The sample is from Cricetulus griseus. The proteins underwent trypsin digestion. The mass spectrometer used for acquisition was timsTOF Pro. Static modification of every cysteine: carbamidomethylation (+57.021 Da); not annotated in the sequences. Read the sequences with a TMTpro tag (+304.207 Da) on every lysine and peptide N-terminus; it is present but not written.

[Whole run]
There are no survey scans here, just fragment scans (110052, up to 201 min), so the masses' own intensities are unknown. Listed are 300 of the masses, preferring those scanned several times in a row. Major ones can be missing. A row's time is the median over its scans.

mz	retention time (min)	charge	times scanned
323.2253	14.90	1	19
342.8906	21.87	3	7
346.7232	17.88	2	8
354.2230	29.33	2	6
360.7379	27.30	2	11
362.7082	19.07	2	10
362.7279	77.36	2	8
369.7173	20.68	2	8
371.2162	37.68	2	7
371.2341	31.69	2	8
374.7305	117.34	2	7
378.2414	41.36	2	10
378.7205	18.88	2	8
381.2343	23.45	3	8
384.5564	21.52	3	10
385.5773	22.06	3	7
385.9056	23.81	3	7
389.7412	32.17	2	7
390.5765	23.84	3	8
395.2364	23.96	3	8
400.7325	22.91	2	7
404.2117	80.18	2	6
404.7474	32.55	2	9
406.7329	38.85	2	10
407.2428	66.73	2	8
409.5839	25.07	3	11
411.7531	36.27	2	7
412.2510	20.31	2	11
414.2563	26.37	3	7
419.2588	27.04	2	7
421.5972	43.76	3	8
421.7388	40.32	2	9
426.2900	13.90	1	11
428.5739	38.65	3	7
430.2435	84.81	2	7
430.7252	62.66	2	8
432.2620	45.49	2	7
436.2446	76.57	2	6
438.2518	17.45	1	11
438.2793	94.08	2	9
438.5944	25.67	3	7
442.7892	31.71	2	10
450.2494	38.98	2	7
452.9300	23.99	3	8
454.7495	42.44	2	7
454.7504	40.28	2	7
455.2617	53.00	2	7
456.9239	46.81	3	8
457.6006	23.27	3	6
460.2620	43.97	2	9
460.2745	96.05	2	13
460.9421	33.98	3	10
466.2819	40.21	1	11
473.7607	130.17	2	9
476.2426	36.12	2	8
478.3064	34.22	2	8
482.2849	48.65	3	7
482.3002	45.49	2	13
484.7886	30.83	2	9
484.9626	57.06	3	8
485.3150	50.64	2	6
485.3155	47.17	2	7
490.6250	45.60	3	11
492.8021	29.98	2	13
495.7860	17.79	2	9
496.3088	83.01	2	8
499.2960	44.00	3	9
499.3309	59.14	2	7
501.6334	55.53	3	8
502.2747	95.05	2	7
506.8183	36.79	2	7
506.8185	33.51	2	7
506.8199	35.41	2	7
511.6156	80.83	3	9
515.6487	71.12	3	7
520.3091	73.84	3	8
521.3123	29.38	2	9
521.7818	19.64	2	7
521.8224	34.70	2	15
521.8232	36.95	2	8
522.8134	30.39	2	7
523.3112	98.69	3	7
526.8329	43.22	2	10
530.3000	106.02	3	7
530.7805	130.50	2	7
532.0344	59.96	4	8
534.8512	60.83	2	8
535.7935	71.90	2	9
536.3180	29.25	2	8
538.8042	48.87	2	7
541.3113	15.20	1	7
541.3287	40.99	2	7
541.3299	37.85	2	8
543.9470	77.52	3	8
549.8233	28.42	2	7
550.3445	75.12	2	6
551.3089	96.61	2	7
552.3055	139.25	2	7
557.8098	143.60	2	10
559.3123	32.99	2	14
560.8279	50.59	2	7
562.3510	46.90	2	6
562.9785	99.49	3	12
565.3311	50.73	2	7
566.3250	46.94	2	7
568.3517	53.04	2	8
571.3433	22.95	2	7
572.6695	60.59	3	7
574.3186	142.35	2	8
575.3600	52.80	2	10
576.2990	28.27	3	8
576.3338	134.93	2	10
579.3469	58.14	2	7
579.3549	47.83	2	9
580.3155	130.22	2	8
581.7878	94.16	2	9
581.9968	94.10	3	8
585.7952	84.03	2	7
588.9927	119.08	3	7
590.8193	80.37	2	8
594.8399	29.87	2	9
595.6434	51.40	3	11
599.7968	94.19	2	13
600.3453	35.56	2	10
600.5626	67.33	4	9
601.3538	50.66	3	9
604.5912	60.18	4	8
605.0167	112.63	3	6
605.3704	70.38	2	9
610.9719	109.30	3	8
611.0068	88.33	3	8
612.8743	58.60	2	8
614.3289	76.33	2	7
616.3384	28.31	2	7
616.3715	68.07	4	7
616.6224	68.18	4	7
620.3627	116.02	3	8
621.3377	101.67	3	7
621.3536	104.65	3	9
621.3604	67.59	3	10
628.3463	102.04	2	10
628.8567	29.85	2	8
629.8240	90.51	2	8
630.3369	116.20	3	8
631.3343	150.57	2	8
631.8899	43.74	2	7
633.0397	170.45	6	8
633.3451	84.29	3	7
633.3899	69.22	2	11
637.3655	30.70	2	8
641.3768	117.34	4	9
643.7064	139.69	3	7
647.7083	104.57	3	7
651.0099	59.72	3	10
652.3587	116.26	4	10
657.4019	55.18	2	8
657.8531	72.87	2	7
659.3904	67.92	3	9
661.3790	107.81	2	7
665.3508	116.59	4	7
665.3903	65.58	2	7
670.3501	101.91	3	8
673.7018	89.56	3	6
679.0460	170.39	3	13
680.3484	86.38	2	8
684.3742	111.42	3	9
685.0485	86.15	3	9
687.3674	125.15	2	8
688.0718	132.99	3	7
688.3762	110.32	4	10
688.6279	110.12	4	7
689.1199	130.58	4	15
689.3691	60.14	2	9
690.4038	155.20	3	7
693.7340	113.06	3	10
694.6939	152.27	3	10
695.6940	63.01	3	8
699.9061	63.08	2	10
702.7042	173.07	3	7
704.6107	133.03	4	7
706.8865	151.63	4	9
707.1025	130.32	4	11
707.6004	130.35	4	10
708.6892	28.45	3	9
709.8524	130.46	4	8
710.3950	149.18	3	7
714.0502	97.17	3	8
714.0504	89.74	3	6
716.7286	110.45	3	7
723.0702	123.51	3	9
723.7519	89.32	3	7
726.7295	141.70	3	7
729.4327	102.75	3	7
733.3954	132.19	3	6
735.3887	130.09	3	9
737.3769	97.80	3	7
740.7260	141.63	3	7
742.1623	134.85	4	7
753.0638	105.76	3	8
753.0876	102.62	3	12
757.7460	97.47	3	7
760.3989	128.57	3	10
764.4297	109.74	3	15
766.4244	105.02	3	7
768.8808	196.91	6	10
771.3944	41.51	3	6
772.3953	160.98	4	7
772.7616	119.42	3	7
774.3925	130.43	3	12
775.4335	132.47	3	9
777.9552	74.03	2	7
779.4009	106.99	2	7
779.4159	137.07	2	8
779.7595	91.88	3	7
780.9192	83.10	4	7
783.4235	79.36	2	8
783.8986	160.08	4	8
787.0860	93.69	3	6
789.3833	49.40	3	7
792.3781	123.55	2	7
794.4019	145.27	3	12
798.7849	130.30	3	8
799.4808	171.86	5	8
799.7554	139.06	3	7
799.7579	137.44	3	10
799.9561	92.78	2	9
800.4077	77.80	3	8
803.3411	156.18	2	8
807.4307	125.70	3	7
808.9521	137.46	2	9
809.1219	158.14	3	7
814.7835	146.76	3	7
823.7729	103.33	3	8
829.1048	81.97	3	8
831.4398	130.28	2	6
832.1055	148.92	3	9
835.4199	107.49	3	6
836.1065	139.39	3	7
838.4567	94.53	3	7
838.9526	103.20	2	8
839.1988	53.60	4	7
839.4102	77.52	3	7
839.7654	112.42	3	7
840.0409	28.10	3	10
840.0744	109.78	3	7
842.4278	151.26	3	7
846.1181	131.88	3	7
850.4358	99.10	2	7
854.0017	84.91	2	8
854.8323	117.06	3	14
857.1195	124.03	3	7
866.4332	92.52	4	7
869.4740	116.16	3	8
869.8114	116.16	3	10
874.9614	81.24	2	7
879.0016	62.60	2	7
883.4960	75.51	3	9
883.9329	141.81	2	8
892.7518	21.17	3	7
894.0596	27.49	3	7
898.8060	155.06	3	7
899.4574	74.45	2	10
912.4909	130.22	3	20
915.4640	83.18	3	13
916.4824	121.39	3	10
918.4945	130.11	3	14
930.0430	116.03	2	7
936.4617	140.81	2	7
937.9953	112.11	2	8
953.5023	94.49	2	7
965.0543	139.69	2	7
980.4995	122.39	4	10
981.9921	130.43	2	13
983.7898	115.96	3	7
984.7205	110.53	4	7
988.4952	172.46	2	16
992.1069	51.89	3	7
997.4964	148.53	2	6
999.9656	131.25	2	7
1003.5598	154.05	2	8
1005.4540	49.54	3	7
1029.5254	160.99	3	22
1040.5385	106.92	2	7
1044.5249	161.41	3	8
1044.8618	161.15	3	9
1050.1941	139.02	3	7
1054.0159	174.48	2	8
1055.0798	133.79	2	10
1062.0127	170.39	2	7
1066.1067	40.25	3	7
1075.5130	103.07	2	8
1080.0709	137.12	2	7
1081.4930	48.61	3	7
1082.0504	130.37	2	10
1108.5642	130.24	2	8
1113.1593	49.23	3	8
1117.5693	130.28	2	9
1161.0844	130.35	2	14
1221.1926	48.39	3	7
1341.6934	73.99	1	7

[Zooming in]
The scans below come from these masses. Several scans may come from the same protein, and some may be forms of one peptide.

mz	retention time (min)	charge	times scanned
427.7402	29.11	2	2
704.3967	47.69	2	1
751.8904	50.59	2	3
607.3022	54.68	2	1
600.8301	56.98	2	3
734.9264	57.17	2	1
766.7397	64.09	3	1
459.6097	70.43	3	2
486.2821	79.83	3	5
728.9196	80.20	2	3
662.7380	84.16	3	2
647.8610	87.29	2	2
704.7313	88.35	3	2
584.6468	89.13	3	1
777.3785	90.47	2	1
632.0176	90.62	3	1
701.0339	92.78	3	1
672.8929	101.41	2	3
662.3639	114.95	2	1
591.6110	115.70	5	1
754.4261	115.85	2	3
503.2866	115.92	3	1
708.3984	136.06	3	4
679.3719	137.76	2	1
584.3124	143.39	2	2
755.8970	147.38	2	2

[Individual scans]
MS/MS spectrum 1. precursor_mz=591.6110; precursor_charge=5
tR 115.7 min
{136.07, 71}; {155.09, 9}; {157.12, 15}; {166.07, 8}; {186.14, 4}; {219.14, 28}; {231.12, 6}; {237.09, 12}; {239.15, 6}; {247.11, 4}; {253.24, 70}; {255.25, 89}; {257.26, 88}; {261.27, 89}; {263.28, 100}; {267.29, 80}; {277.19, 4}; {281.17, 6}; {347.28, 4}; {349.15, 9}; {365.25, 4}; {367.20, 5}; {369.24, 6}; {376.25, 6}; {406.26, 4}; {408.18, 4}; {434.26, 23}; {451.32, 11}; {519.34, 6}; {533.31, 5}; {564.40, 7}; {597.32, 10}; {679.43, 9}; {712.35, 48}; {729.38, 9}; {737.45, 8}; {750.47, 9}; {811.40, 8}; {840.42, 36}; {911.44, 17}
Peak annotations: no assignments
Ranked matches: not identified

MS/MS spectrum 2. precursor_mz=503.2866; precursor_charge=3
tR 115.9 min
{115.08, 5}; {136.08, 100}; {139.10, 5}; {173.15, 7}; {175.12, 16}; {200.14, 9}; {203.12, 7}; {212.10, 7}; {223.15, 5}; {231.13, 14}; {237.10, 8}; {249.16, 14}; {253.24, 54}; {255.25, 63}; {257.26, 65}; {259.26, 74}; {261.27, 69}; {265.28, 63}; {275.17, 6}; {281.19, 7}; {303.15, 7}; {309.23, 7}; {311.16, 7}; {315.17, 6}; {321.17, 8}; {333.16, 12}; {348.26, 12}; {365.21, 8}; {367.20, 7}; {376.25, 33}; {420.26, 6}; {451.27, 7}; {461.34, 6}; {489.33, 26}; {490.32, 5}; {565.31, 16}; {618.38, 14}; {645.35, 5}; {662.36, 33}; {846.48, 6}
Peak annotations: y1+ +R (175.12); y3+ +LY (451.27); y4+ +N (565.31); y5+ +P (662.36); b1+ +A (376.25); b2+ +L (489.33); b3+ +E (618.38); b5+ +LD (846.48); a1+ (348.26); a2+ (461.34); immonium Y (136.08)
Ranked matches: {"ALELDPNLYR": "confident, 99%"}

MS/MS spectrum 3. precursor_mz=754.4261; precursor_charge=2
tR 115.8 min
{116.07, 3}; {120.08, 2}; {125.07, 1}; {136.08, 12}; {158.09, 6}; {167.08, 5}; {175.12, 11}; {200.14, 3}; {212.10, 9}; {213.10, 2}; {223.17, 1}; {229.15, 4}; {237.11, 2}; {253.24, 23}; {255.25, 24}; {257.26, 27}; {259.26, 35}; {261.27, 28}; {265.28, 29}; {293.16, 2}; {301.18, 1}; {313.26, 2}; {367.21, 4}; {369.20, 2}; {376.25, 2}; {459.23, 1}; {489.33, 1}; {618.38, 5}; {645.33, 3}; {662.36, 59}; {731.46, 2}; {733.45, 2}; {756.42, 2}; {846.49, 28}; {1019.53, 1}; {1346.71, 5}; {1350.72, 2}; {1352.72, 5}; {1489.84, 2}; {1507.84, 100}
The same neutral mass as scan 2, at another charge and at about the same time. Shared peaks include scan 2's b1+, b2+, b3+, b5+, y1+ and y5+.
Peak annotations: y1+ +R (175.12); y5+ (662.36); y8+ +ELD (1019.53); b1+ +A (376.25); b2+ +L (489.33); b3+ +E (618.38); b4+ +L (731.46); b5+ +D (846.49); y1-NH3+ (158.09); y5-NH3+ (645.33); prec+ (1507.84); immonium Y (136.08)
Ranked matches: {"ALELDPNLYR": "confident, 99%"}

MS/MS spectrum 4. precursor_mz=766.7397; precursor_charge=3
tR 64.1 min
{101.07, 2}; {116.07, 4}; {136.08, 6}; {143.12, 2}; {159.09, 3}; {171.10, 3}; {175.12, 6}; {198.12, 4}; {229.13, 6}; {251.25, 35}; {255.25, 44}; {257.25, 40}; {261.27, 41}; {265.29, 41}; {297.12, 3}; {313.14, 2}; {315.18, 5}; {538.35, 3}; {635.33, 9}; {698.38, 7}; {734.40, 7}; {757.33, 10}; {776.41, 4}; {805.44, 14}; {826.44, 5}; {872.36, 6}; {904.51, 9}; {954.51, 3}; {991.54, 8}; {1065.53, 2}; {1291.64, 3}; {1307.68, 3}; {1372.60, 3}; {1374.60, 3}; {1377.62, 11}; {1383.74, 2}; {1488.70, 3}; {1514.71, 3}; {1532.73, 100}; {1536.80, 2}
Peak annotations: y2+ +SK (538.35); y3+ +C (698.38); y4+ +Q (826.44); y5+ +Q (954.51); y8+ +PQQ (1307.68); b3+ +SQD (635.33); b4+ +V (734.40); b5+ +A (805.44); b6+ +V (904.51); b7+ +S (991.54); y6-NH3+ (1065.53)
Ranked matches: {"SQDVAVSPQQQQCSK": "probable, 90%"}

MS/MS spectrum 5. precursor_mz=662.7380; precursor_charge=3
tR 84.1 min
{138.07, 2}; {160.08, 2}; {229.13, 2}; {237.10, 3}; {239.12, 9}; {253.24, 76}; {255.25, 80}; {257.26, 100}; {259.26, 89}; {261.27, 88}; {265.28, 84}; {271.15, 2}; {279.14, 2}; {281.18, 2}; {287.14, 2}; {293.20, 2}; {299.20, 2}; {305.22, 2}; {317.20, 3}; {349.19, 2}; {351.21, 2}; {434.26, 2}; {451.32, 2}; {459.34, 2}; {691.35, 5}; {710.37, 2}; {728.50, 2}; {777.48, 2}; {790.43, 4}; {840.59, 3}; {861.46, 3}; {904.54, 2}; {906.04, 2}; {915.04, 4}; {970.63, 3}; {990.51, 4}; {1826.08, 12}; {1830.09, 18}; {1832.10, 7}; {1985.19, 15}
Peak annotations: y1+ +K (451.32); b1+ +E (434.26); b3+ +QE (691.35); b4+ +V (790.43); b5+ +A (861.46); b6+ +E (990.51)
Ranked matches: {"EQEVAELKK": "probable, 90%"}

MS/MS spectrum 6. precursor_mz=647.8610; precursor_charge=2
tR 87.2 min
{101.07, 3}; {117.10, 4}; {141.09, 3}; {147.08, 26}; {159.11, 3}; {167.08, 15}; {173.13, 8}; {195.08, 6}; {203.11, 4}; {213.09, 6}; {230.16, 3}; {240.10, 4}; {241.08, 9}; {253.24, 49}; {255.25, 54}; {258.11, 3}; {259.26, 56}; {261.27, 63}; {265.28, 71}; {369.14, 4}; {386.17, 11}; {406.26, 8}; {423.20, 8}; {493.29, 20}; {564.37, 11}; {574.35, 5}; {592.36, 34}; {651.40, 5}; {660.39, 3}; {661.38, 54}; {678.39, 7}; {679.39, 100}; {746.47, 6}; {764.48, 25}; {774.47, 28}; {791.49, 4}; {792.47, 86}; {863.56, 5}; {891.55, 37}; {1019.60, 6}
Peak annotations: y1+ +Q (147.08); b1+ +T (406.26); b2+ +S (493.29); b3+ +V (592.36); b4+ +S (679.39); b5+ +L (792.47); b6+ +V (891.55); b7+ +Q (1019.60); y2-H2O+ (258.11); y3-H2O+ (386.17); b3-H2O+ (574.35); b4-H2O+ (661.38); b5-H2O+ (774.47); a3+ (564.37); a4+ (651.40); a5+ (764.48)
Ranked matches: {"TSVSLVQEQ": "confident, 99%"}

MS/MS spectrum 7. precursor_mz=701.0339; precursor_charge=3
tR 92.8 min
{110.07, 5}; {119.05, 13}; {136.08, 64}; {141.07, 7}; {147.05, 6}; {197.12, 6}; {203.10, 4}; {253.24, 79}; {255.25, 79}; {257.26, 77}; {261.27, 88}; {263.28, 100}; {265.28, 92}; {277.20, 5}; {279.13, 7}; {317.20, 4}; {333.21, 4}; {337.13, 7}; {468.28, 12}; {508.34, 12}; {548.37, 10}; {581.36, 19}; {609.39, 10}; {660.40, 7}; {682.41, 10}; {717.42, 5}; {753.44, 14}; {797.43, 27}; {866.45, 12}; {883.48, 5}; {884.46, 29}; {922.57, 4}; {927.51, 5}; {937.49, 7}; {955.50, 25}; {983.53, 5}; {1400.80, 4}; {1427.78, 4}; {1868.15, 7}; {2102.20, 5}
Peak annotations: y2+ +GK (508.34); y3+ +T (609.39); y5+ +GS (753.44); y7+ +TE (983.53); b1+ +Y (468.28); b2+ +L (581.36); b3+ +T (682.41); b4+ +D (797.43); b5+ +S (884.46); b6+ +A (955.50); b5-H2O+ (866.45); b6-H2O+ (937.49); a6+ (927.51); immonium Y (136.08)
Ranked matches: {"YLTDSAYTEGSTGK": "confident, 99%"}

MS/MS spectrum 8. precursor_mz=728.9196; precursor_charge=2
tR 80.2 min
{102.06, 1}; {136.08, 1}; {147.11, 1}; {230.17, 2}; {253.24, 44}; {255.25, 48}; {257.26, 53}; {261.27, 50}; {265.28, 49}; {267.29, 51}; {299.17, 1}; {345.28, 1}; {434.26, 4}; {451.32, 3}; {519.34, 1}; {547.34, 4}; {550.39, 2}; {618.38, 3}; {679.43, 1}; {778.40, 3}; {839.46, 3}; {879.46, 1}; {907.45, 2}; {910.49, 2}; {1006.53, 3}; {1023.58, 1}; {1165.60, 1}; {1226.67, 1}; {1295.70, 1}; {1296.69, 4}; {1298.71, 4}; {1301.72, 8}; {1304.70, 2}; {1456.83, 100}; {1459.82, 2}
Peak annotations: y1+ +K (451.32); y2+ +V (550.39); y3+ +E (679.43); y4+ +C (839.46); y5+ +A (910.49); y6+ +L (1023.58); b1+ +E (434.26); b2+ +L (547.34); b3+ +A (618.38); b4+ +C (778.40); b5+ +E (907.45); b6+ +V (1006.53); a2+ (519.34); prec+ (1456.83); immonium E (102.06)
Ranked matches: {"ELACEVK": "probable, 90%"}

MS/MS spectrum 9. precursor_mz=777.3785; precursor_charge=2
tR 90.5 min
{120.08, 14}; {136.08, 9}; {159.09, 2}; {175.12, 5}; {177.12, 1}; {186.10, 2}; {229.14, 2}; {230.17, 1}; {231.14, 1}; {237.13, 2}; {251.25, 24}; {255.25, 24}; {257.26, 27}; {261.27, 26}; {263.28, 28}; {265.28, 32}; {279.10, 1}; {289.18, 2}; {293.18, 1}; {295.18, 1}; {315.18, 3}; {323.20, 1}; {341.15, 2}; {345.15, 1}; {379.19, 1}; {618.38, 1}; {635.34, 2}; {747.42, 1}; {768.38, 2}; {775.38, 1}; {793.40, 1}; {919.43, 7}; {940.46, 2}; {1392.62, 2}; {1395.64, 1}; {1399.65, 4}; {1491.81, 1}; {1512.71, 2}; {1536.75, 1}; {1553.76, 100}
Peak annotations: y1+ +R (175.12); y7+ (919.43); b3+ +QSD (635.34); b5+ +GT (793.40); b6+ +F (940.46); b5-H2O+ (775.38); prec-H2O++ (768.38); prec+ (1553.76); immonium F (120.08); immonium Y (136.08)
Ranked matches: {"QSDGTFYEFR": "probable, 90%"}

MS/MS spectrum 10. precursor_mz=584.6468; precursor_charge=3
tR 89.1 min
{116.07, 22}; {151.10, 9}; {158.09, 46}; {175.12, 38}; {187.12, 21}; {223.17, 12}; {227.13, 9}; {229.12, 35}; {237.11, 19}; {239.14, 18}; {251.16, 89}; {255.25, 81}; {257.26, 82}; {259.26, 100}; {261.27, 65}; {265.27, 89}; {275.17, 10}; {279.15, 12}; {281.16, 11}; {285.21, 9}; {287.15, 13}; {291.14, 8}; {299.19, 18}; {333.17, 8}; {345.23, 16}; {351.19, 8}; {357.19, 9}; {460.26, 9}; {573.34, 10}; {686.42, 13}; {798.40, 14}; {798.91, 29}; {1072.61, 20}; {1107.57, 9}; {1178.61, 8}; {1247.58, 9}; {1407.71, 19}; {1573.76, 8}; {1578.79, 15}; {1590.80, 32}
Peak annotations: y1+ +R (175.12); y3+ +VA (345.23); y4+ +D (460.26); y5+ +I (573.34); y6+ +L (686.42); y9+ +RET (1072.61); b9+ (1407.71); y1-NH3+ (158.09)
Ranked matches: {"EMDRETLIDVAR": "confident, 99%"}

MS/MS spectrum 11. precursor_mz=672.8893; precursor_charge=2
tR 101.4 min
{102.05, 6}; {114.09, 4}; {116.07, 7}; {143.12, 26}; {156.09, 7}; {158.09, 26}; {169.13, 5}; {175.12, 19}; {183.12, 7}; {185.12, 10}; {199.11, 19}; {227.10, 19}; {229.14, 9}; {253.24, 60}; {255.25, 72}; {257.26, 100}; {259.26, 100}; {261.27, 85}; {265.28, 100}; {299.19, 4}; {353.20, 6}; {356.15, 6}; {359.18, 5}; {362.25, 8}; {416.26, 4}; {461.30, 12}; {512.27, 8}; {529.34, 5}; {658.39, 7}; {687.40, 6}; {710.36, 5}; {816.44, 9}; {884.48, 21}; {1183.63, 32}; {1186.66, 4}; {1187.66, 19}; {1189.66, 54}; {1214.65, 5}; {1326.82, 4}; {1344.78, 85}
Peak annotations: y1+ +R (175.12); y4+ +AGL (416.26); y5+ +L (529.34); y6+ +E (658.39); y8+ +PE (884.48); b2+ +GV (461.30); b4+ +PE (687.40); b5+ +E (816.44); y1-NH3+ (158.09); prec+ (1344.78); immonium E (102.05)
Ranked matches: {"GVPEELAGLR": "probable, 90%"}

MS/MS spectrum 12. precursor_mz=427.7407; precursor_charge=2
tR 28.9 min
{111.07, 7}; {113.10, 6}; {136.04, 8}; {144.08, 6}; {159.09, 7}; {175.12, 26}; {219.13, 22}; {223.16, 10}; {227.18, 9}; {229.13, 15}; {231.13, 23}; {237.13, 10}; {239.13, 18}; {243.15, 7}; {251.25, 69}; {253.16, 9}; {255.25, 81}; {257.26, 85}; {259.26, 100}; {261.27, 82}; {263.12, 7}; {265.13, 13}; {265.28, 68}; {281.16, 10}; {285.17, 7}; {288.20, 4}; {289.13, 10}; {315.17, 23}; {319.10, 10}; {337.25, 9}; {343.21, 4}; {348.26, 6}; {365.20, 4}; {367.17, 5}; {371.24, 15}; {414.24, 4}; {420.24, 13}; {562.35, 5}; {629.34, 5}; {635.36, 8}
Peak annotations: no assignments
Ranked matches: no peptide assigned

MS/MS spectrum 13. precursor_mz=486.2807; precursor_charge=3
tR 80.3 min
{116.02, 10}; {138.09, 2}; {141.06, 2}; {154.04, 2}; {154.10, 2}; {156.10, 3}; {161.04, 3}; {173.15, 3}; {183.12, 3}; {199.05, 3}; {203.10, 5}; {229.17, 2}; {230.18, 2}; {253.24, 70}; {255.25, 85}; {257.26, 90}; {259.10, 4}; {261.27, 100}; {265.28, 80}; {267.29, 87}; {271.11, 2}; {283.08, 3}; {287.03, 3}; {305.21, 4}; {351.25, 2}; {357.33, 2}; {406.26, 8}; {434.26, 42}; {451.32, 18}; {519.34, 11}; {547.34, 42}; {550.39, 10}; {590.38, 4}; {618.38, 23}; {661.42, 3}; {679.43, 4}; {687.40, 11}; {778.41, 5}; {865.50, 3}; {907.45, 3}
Same neutral mass as scan 8, at another charge and at about the same time. The peaks in common include scan 8's b1+, b2+, b3+, b4+, b5+, y1+, y2+ and y3+.
Peak annotations: y1+ +K (451.32); y2+ +V (550.39); y3+ +E (679.43); b1+ +E (434.26); b2+ +L (547.34); b3+ +A (618.38); b4+ +C (778.41); b5+ +E (907.45); y3-H2O+ (661.42); a1+ (406.26); a2+ (519.34); a3+ (590.38); cleaved tag (305.21)
Ranked matches: {"ELACEVK": "confident, 99%"}

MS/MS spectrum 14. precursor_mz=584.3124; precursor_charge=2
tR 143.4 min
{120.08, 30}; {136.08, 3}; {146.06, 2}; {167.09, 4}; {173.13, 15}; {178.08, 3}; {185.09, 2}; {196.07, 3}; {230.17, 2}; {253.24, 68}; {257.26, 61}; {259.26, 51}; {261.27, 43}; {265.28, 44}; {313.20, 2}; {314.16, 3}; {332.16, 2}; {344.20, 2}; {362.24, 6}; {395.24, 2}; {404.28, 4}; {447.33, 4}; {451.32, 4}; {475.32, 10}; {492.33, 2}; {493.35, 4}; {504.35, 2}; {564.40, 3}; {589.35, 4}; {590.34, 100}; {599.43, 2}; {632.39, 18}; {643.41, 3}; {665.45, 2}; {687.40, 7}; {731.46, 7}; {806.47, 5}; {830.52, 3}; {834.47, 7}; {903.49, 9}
Peak annotations: b1+ +G (362.24); b2+ +I (475.32); b3+ +D (590.34); b4+ +P (687.40); b5+ +F (834.47); b6-H2O+ (903.49); a2+ (447.33); a5+ (806.47); immonium F (120.08)
Ranked matches: {"GIDPFSLD": "probable, 95%"}

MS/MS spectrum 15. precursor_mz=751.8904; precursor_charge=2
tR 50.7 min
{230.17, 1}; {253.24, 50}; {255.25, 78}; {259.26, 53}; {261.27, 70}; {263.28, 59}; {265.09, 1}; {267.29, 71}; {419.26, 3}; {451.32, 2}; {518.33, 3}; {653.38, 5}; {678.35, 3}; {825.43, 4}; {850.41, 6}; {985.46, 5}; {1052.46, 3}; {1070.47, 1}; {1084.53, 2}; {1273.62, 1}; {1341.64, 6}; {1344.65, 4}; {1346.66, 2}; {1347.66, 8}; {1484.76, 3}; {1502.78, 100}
Peak annotations: y1+ +K (451.32); y3+ +SD (653.38); y5+ +GD (825.43); y6+ +C (985.46); y7+ +V (1084.53); b1+ +N (419.26); b2+ +V (518.33); b3+ +C (678.35); b5+ +GD (850.41); b7+ +SD (1052.46); prec+ (1502.78)
Ranked matches: {"NVCGDSDK": "probable, 90%"}

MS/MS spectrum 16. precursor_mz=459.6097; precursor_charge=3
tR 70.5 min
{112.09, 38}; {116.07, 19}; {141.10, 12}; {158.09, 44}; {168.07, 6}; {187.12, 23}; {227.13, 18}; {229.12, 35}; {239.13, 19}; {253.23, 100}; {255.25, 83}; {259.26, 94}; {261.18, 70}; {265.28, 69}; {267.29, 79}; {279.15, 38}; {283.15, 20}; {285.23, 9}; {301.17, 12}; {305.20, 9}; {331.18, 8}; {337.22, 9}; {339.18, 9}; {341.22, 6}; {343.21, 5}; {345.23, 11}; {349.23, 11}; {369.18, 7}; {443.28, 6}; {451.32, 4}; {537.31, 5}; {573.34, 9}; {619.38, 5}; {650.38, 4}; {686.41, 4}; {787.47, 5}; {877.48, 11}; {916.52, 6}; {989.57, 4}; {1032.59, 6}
Against scan 10, this peptide measures about 375.11 Da lighter. The peaks in common include scan 10's y3+, y5+ and y6+. Moved by the same mass: that scan's b9+ to 1032.59 (b6+ here).
Peak annotations: y3+ +VAR (345.23); y5+ +ID (573.34); y6+ +L (686.41); y7+ +T (787.47); y8+ +E (916.52); b6+ (1032.59); y1-NH3+ (158.09); y2-NH3+ (229.12); immonium R-NH3 (112.09)
Ranked matches: {"RETLIDVAR": "likely, 65%", "REILSELGR": "unlikely, 15%"}
Different peptides fit this precursor.

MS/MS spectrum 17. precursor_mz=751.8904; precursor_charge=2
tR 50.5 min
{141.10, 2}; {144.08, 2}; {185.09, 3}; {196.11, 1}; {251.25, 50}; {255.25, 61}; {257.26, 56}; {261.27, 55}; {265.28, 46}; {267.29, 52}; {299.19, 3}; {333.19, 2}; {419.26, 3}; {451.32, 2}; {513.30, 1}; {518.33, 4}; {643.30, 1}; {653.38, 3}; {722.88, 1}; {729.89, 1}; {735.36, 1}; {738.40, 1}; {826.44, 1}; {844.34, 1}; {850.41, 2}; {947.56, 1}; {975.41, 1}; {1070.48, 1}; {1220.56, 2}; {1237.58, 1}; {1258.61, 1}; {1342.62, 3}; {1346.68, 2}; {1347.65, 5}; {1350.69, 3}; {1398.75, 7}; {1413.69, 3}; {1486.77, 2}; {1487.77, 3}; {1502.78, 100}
The same precursor as scan 15 and at about the same time. The peaks in common include scan 15's b1+, b2+, b5+, y1+ and y3+.
Peak annotations: y1+ +K (451.32); y3+ +SD (653.38); b1+ +N (419.26); b2+ +V (518.33); b5+ +CGD (850.41); prec+ (1502.78)
Ranked matches: {"NVCGDSDK": "probable, 90%"}

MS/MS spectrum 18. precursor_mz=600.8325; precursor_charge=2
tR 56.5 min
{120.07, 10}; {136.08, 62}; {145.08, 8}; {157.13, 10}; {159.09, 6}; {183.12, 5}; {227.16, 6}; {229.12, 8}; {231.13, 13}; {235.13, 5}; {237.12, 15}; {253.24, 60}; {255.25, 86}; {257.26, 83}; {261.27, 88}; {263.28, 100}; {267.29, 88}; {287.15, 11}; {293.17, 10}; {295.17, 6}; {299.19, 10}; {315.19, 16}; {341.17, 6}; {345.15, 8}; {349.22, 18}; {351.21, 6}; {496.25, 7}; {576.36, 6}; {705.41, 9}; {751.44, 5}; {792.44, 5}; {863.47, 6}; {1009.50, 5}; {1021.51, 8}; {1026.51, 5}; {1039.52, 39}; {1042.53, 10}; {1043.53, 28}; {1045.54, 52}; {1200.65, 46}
Peak annotations: y4+ (496.25); b3+ +AIS (576.36); b4+ +E (705.41); b5+ +S (792.44); b6+ +A (863.47); prec+ (1200.65); immonium Y (136.08)
Ranked matches: {"AISESAYR": "possible, 55%"}

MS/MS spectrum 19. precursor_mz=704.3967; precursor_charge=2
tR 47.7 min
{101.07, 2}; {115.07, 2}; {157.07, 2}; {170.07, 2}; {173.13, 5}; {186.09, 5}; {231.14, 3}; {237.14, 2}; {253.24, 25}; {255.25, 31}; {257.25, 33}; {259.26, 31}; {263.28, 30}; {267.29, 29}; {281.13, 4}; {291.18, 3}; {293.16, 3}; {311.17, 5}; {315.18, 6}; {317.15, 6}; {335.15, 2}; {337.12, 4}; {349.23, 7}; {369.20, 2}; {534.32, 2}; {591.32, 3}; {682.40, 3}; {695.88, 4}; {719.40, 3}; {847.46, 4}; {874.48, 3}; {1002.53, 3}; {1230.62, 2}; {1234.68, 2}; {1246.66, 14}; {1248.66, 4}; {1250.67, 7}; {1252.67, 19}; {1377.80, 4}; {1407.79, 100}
Peak annotations: y8+ (874.48); y9+ +Q (1002.53); b2+ +TQ (534.32); b4+ +GQ (719.40); b5+ +Q (847.46); prec-NH3++ (695.88); prec+ (1407.79); immonium Q (101.07)
Ranked matches: {"TQGQQVSSLR": "probable, 90%"}

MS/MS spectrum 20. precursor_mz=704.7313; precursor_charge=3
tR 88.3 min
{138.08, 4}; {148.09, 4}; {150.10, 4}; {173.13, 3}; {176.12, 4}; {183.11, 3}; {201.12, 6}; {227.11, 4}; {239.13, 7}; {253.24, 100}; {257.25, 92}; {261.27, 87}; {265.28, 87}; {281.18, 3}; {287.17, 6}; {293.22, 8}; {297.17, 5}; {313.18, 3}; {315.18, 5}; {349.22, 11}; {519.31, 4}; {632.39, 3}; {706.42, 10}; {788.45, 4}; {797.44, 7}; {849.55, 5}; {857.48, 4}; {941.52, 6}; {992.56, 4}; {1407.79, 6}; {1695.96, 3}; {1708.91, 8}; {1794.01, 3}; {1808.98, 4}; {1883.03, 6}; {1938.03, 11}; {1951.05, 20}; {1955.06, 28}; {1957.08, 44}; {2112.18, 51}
Peak annotations: y4+ (849.55); y11++ (797.44); y12+ +D (1708.91); b2+ +VD (519.31); b3+ +L (632.39); b10+ (1695.96); b5-H2O+ (788.45); prec+ (2112.18)
Ranked matches: {"VDLSSEQAEKLER": "probable, 90%"}

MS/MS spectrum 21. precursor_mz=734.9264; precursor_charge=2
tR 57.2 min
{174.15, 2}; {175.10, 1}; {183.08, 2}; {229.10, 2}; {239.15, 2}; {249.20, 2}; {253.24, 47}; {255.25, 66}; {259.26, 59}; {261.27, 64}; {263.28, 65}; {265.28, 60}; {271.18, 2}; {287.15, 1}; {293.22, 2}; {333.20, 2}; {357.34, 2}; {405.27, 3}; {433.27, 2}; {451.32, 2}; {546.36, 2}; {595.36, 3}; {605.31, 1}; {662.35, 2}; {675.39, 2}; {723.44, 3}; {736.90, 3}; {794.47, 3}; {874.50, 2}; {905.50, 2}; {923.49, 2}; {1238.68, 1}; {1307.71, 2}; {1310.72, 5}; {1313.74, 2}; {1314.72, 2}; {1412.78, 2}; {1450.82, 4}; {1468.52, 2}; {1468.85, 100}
Peak annotations: y1+ +K (451.32); y3+ +GS (595.36); y4+ +Q (723.44); y5+ +A (794.47); y6+ +E (923.49); b1+ +Q (433.27); b2+ +I (546.36); b3+ +E (675.39); b5+ +AQ (874.50); y6-H2O+ (905.50); a1+ (405.27)
Ranked matches: {"QIEAQGSK": "probable, 90%"}

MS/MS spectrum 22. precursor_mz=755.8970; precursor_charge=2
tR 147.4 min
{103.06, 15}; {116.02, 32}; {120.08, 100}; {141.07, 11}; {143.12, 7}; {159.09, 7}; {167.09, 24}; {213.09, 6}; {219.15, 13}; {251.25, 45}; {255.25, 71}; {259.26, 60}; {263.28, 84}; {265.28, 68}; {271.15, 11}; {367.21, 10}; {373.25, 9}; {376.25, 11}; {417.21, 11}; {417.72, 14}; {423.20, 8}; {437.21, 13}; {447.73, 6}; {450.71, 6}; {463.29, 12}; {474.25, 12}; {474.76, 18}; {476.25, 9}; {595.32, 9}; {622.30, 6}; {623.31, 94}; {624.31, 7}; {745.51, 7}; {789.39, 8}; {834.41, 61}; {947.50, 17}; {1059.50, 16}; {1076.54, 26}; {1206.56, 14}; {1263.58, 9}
Peak annotations: b1+ +A (376.25); b2+ +S (463.29); b3+ +C (623.31); b5+ +PN (834.41); b6+ +L (947.50); b7+ +E (1076.54); b7-NH3+ (1059.50); b8-NH3+ (1206.56); a3+ (595.32); immonium F (120.08)
Ranked matches: {"ASCPNLEFVGL": "confident, 99%"}

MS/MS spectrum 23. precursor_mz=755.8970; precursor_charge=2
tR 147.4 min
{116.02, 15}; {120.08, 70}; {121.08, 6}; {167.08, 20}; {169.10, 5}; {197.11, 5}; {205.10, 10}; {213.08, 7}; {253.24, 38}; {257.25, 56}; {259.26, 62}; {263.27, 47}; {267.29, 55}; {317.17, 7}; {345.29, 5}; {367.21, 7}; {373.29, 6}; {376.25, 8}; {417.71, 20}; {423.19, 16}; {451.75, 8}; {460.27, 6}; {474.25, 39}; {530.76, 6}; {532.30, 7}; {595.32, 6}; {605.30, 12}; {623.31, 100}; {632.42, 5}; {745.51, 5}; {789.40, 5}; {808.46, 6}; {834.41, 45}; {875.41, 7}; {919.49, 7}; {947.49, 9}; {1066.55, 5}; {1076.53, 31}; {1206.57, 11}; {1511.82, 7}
The same precursor as scan 22 and at about the same time. Recurring here: that scan's b1+, b3+, b5+, b6+ and b7+.
Peak annotations: b1+ +A (376.25); b3+ +SC (623.31); b5+ +PN (834.41); b6+ +L (947.49); b7+ +E (1076.53); b3-H2O+ (605.30); b8-NH3+ (1206.57); a3+ (595.32); a6+ (919.49)
Ranked matches: {"ASCPNLEFVGL": "confident, 99%"}

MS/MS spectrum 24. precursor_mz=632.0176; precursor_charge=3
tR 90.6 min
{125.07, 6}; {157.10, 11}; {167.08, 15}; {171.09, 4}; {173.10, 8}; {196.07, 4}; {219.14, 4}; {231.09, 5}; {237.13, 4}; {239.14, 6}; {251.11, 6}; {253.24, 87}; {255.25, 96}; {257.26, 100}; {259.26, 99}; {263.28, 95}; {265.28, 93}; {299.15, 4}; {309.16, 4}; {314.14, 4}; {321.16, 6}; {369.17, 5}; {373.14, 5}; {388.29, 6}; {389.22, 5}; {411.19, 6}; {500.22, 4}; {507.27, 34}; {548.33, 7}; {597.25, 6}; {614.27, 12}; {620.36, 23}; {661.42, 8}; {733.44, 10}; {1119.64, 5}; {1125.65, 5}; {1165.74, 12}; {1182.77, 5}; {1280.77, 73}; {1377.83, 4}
Peak annotations: y6+ (614.27); b2+ +SD (507.27); b3+ +I (620.36); b4+ +L (733.44); b5+ +K (1165.74); b6+ +D (1280.77); b7+ +P (1377.83); y6-NH3+ (597.25)
Ranked matches: {"SDILKDPPSEAN": "confident, 99%"}

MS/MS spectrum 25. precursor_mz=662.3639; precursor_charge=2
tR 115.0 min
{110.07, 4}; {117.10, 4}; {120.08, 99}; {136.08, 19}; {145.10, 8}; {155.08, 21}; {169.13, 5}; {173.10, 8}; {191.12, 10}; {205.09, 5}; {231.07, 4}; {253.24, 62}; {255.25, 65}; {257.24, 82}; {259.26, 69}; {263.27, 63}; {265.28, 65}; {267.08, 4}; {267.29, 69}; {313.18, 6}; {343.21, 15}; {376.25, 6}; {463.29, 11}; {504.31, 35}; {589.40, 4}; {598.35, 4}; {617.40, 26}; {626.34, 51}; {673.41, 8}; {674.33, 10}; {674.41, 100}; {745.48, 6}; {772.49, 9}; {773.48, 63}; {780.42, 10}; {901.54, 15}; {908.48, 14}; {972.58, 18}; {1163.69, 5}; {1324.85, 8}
Peak annotations: b1+ +A (376.25); b2+ +Q (504.31); b3+ +L (617.40); b4+ +G (674.41); b5+ +V (773.48); b6+ +Q (901.54); b7+ +A (972.58); a3+ (589.40); immonium F (120.08)
Ranked matches: {"AQLGVQAFAD": "confident, 99%"}

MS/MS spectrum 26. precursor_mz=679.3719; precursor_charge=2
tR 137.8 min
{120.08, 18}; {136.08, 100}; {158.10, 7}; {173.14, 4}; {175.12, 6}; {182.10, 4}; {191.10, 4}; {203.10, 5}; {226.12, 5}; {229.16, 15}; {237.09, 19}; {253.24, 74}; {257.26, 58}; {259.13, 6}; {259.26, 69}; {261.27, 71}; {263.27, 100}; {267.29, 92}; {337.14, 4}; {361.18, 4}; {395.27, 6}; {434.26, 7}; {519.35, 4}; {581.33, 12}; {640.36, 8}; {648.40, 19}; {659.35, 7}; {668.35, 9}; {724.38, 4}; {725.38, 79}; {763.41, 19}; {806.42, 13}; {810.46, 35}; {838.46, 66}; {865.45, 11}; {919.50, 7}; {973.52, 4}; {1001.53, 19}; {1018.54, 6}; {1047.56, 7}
Peak annotations: y2+ +PL (229.16); b1+ +E (434.26); b2+ +F (581.33); b3+ +S (668.35); b4+ +G (725.38); b5+ +L (838.46); b6+ +Y (1001.53); a3+ (640.36); immonium F (120.08); immonium Y (136.08)
Ranked matches: {"EFSGLYQPL": "confident, 99%"}

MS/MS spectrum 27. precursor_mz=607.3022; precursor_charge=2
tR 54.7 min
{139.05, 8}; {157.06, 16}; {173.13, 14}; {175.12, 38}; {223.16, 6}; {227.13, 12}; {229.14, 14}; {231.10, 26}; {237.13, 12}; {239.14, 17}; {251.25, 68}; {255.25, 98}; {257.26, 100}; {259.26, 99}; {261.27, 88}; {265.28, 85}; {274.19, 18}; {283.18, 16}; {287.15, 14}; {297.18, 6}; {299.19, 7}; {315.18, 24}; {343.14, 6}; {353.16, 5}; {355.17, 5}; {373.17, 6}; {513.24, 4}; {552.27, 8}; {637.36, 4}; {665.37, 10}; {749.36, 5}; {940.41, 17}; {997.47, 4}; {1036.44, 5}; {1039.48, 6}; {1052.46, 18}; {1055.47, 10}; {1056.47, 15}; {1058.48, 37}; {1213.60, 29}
Peak annotations: y1+ +R (175.12); y2+ +V (274.19); y6+ (749.36); b2+ +CS (552.27); b3+ +I (665.37); b5+ +CD (940.41); b6+ +V (1039.48); a3+ (637.36); prec+ (1213.60)
Ranked matches: {"CSICDVR": "probable, 90%"}

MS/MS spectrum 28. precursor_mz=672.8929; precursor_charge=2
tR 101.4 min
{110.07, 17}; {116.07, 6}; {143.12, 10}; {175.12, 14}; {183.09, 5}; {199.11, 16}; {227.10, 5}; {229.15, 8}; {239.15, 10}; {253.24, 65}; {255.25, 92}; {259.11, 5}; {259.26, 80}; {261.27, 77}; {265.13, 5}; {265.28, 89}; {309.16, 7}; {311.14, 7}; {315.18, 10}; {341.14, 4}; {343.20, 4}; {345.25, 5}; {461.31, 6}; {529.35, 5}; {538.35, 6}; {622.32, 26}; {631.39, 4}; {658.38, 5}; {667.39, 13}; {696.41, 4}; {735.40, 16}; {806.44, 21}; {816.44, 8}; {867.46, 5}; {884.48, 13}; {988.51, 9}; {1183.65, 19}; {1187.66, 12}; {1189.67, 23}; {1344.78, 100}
The same precursor as scan 11 and at about the same time. Recurring here: scan 11's b2+, b5+, y1+, y5+, y6+ and y8+.
Peak annotations: y1+ +R (175.12); y5+ (529.35); y6+ +E (658.38); y8+ +PE (884.48); b2+ +GV (461.31); b5+ +PEE (816.44); y8-NH3+ (867.46); prec+ (1344.78)
Ranked matches: {"GVPEELAGLR": "probable, 90%"}

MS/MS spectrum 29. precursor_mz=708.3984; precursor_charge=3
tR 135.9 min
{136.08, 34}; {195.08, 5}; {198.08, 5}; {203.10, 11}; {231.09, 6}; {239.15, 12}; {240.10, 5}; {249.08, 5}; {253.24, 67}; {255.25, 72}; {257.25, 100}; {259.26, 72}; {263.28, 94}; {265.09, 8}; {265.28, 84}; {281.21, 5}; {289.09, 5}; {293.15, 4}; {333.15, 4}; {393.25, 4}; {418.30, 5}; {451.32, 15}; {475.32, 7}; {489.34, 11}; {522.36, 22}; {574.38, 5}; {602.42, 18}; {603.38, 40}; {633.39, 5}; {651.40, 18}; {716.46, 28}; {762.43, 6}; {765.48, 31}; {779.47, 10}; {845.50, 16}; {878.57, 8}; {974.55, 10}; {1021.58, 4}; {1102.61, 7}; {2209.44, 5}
Peak annotations: y1+ +K (451.32); y2+ +A (522.36); y3+ +E (651.40); y4+ +Q (779.47); y6+ +LE (1021.58); b1+ +I (418.30); b2+ +G (475.32); b3+ +Q (603.38); b4+ +L (716.46); b5+ +E (845.50); b6+ +E (974.55); b7+ +Q (1102.61); y3-H2O+ (633.39); y4-NH3+ (762.43)
Ranked matches: {"IGQLEEQLEQEAK": "confident, 99%"}

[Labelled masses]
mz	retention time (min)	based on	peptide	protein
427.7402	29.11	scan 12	unknown	-
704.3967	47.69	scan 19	TQGQQVSSLR	Edc3
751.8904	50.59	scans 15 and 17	NVCGDSDK	Cct6a
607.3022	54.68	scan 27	CSICDVR	RING1 and YY1-binding protein (G3GS49)
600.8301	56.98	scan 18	AISESAYR (uncertain)	Myh10, if the peptide is right
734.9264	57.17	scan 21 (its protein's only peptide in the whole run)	QIEAQGSK	Ppie (rests on one peptide)
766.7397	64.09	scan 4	SQDVAVSPQQQQCSK	Edc3
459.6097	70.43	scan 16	RETLIDVAR (uncertain)	Cct6a, if the peptide is right
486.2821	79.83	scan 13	ELACEVK	Myh10
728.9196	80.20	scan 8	ELACEVK	Myh10
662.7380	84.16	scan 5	EQEVAELKK	Myh10
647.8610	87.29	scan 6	TSVSLVQEQ	PROSC
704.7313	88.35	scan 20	VDLSSEQAEKLER	Fam98b
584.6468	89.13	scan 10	EMDRETLIDVAR	Cct6a
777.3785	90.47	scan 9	QSDGTFYEFR	Nipsnap homolog 3B (A0A8C2MY18)
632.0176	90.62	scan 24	SDILKDPPSEAN	RING1 and YY1-binding protein (G3GS49)
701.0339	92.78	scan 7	YLTDSAYTEGSTGK	Trpv2
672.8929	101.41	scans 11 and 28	GVPEELAGLR	Trpv2
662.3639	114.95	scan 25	AQLGVQAFAD	Cct6a
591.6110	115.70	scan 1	unknown	-
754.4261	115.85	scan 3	ALELDPNLYR	Myh10
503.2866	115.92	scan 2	ALELDPNLYR	Myh10
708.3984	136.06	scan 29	IGQLEEQLEQEAK	Myh10
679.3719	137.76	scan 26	EFSGLYQPL	Trpv2
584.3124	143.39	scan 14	GIDPFSLD	Cct6a
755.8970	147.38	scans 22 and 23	ASCPNLEFVGL	PROSC

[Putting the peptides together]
- Scans 2, 3, 5, 8, 13 and 29: 4 peptides of Myosin-10 (Myh10, A0A8C2MKB2). These scans cover residues 779-788, 1199-1207, 1261-1267 and 1849-1861 of its 2002 residues. Scan 18 may belong here too.
- Scans 4 and 19: 2 peptides of Enhancer of mRNA-decapping protein 3 (Edc3, G3HEH3). These scans cover residues 125-139 and 388-397 of its 508 residues.
- Scans 6, 22 and 23: 2 peptides of Pyridoxal phosphate homeostasis protein (PROSC, A0A8C2MKE9). These scans cover residues 201-211 and 298-306 of its 306 residues.
- Scans 7, 11, 26 and 28: 3 peptides of Transient receptor potential cation channel subfamily V member 2 (Trpv2, A0A8C2MCB2). These scans cover residues 82-91, 100-113 and 313-321 of its 756 residues.
- Scans 10, 14, 15, 17 and 25: 4 peptides of T-complex protein 1 subunit zeta (Cct6a, G3I2M1). These scans cover residues 142-153, 280-287, 296-303 and 433-442 of its 531 residues. Scan 16 may belong here too.
- Scans 24 and 27: 2 peptides of RING1 and YY1-binding protein (I79_000359, G3GS49). These scans cover residues 58-64 and 132-143 of its 245 residues.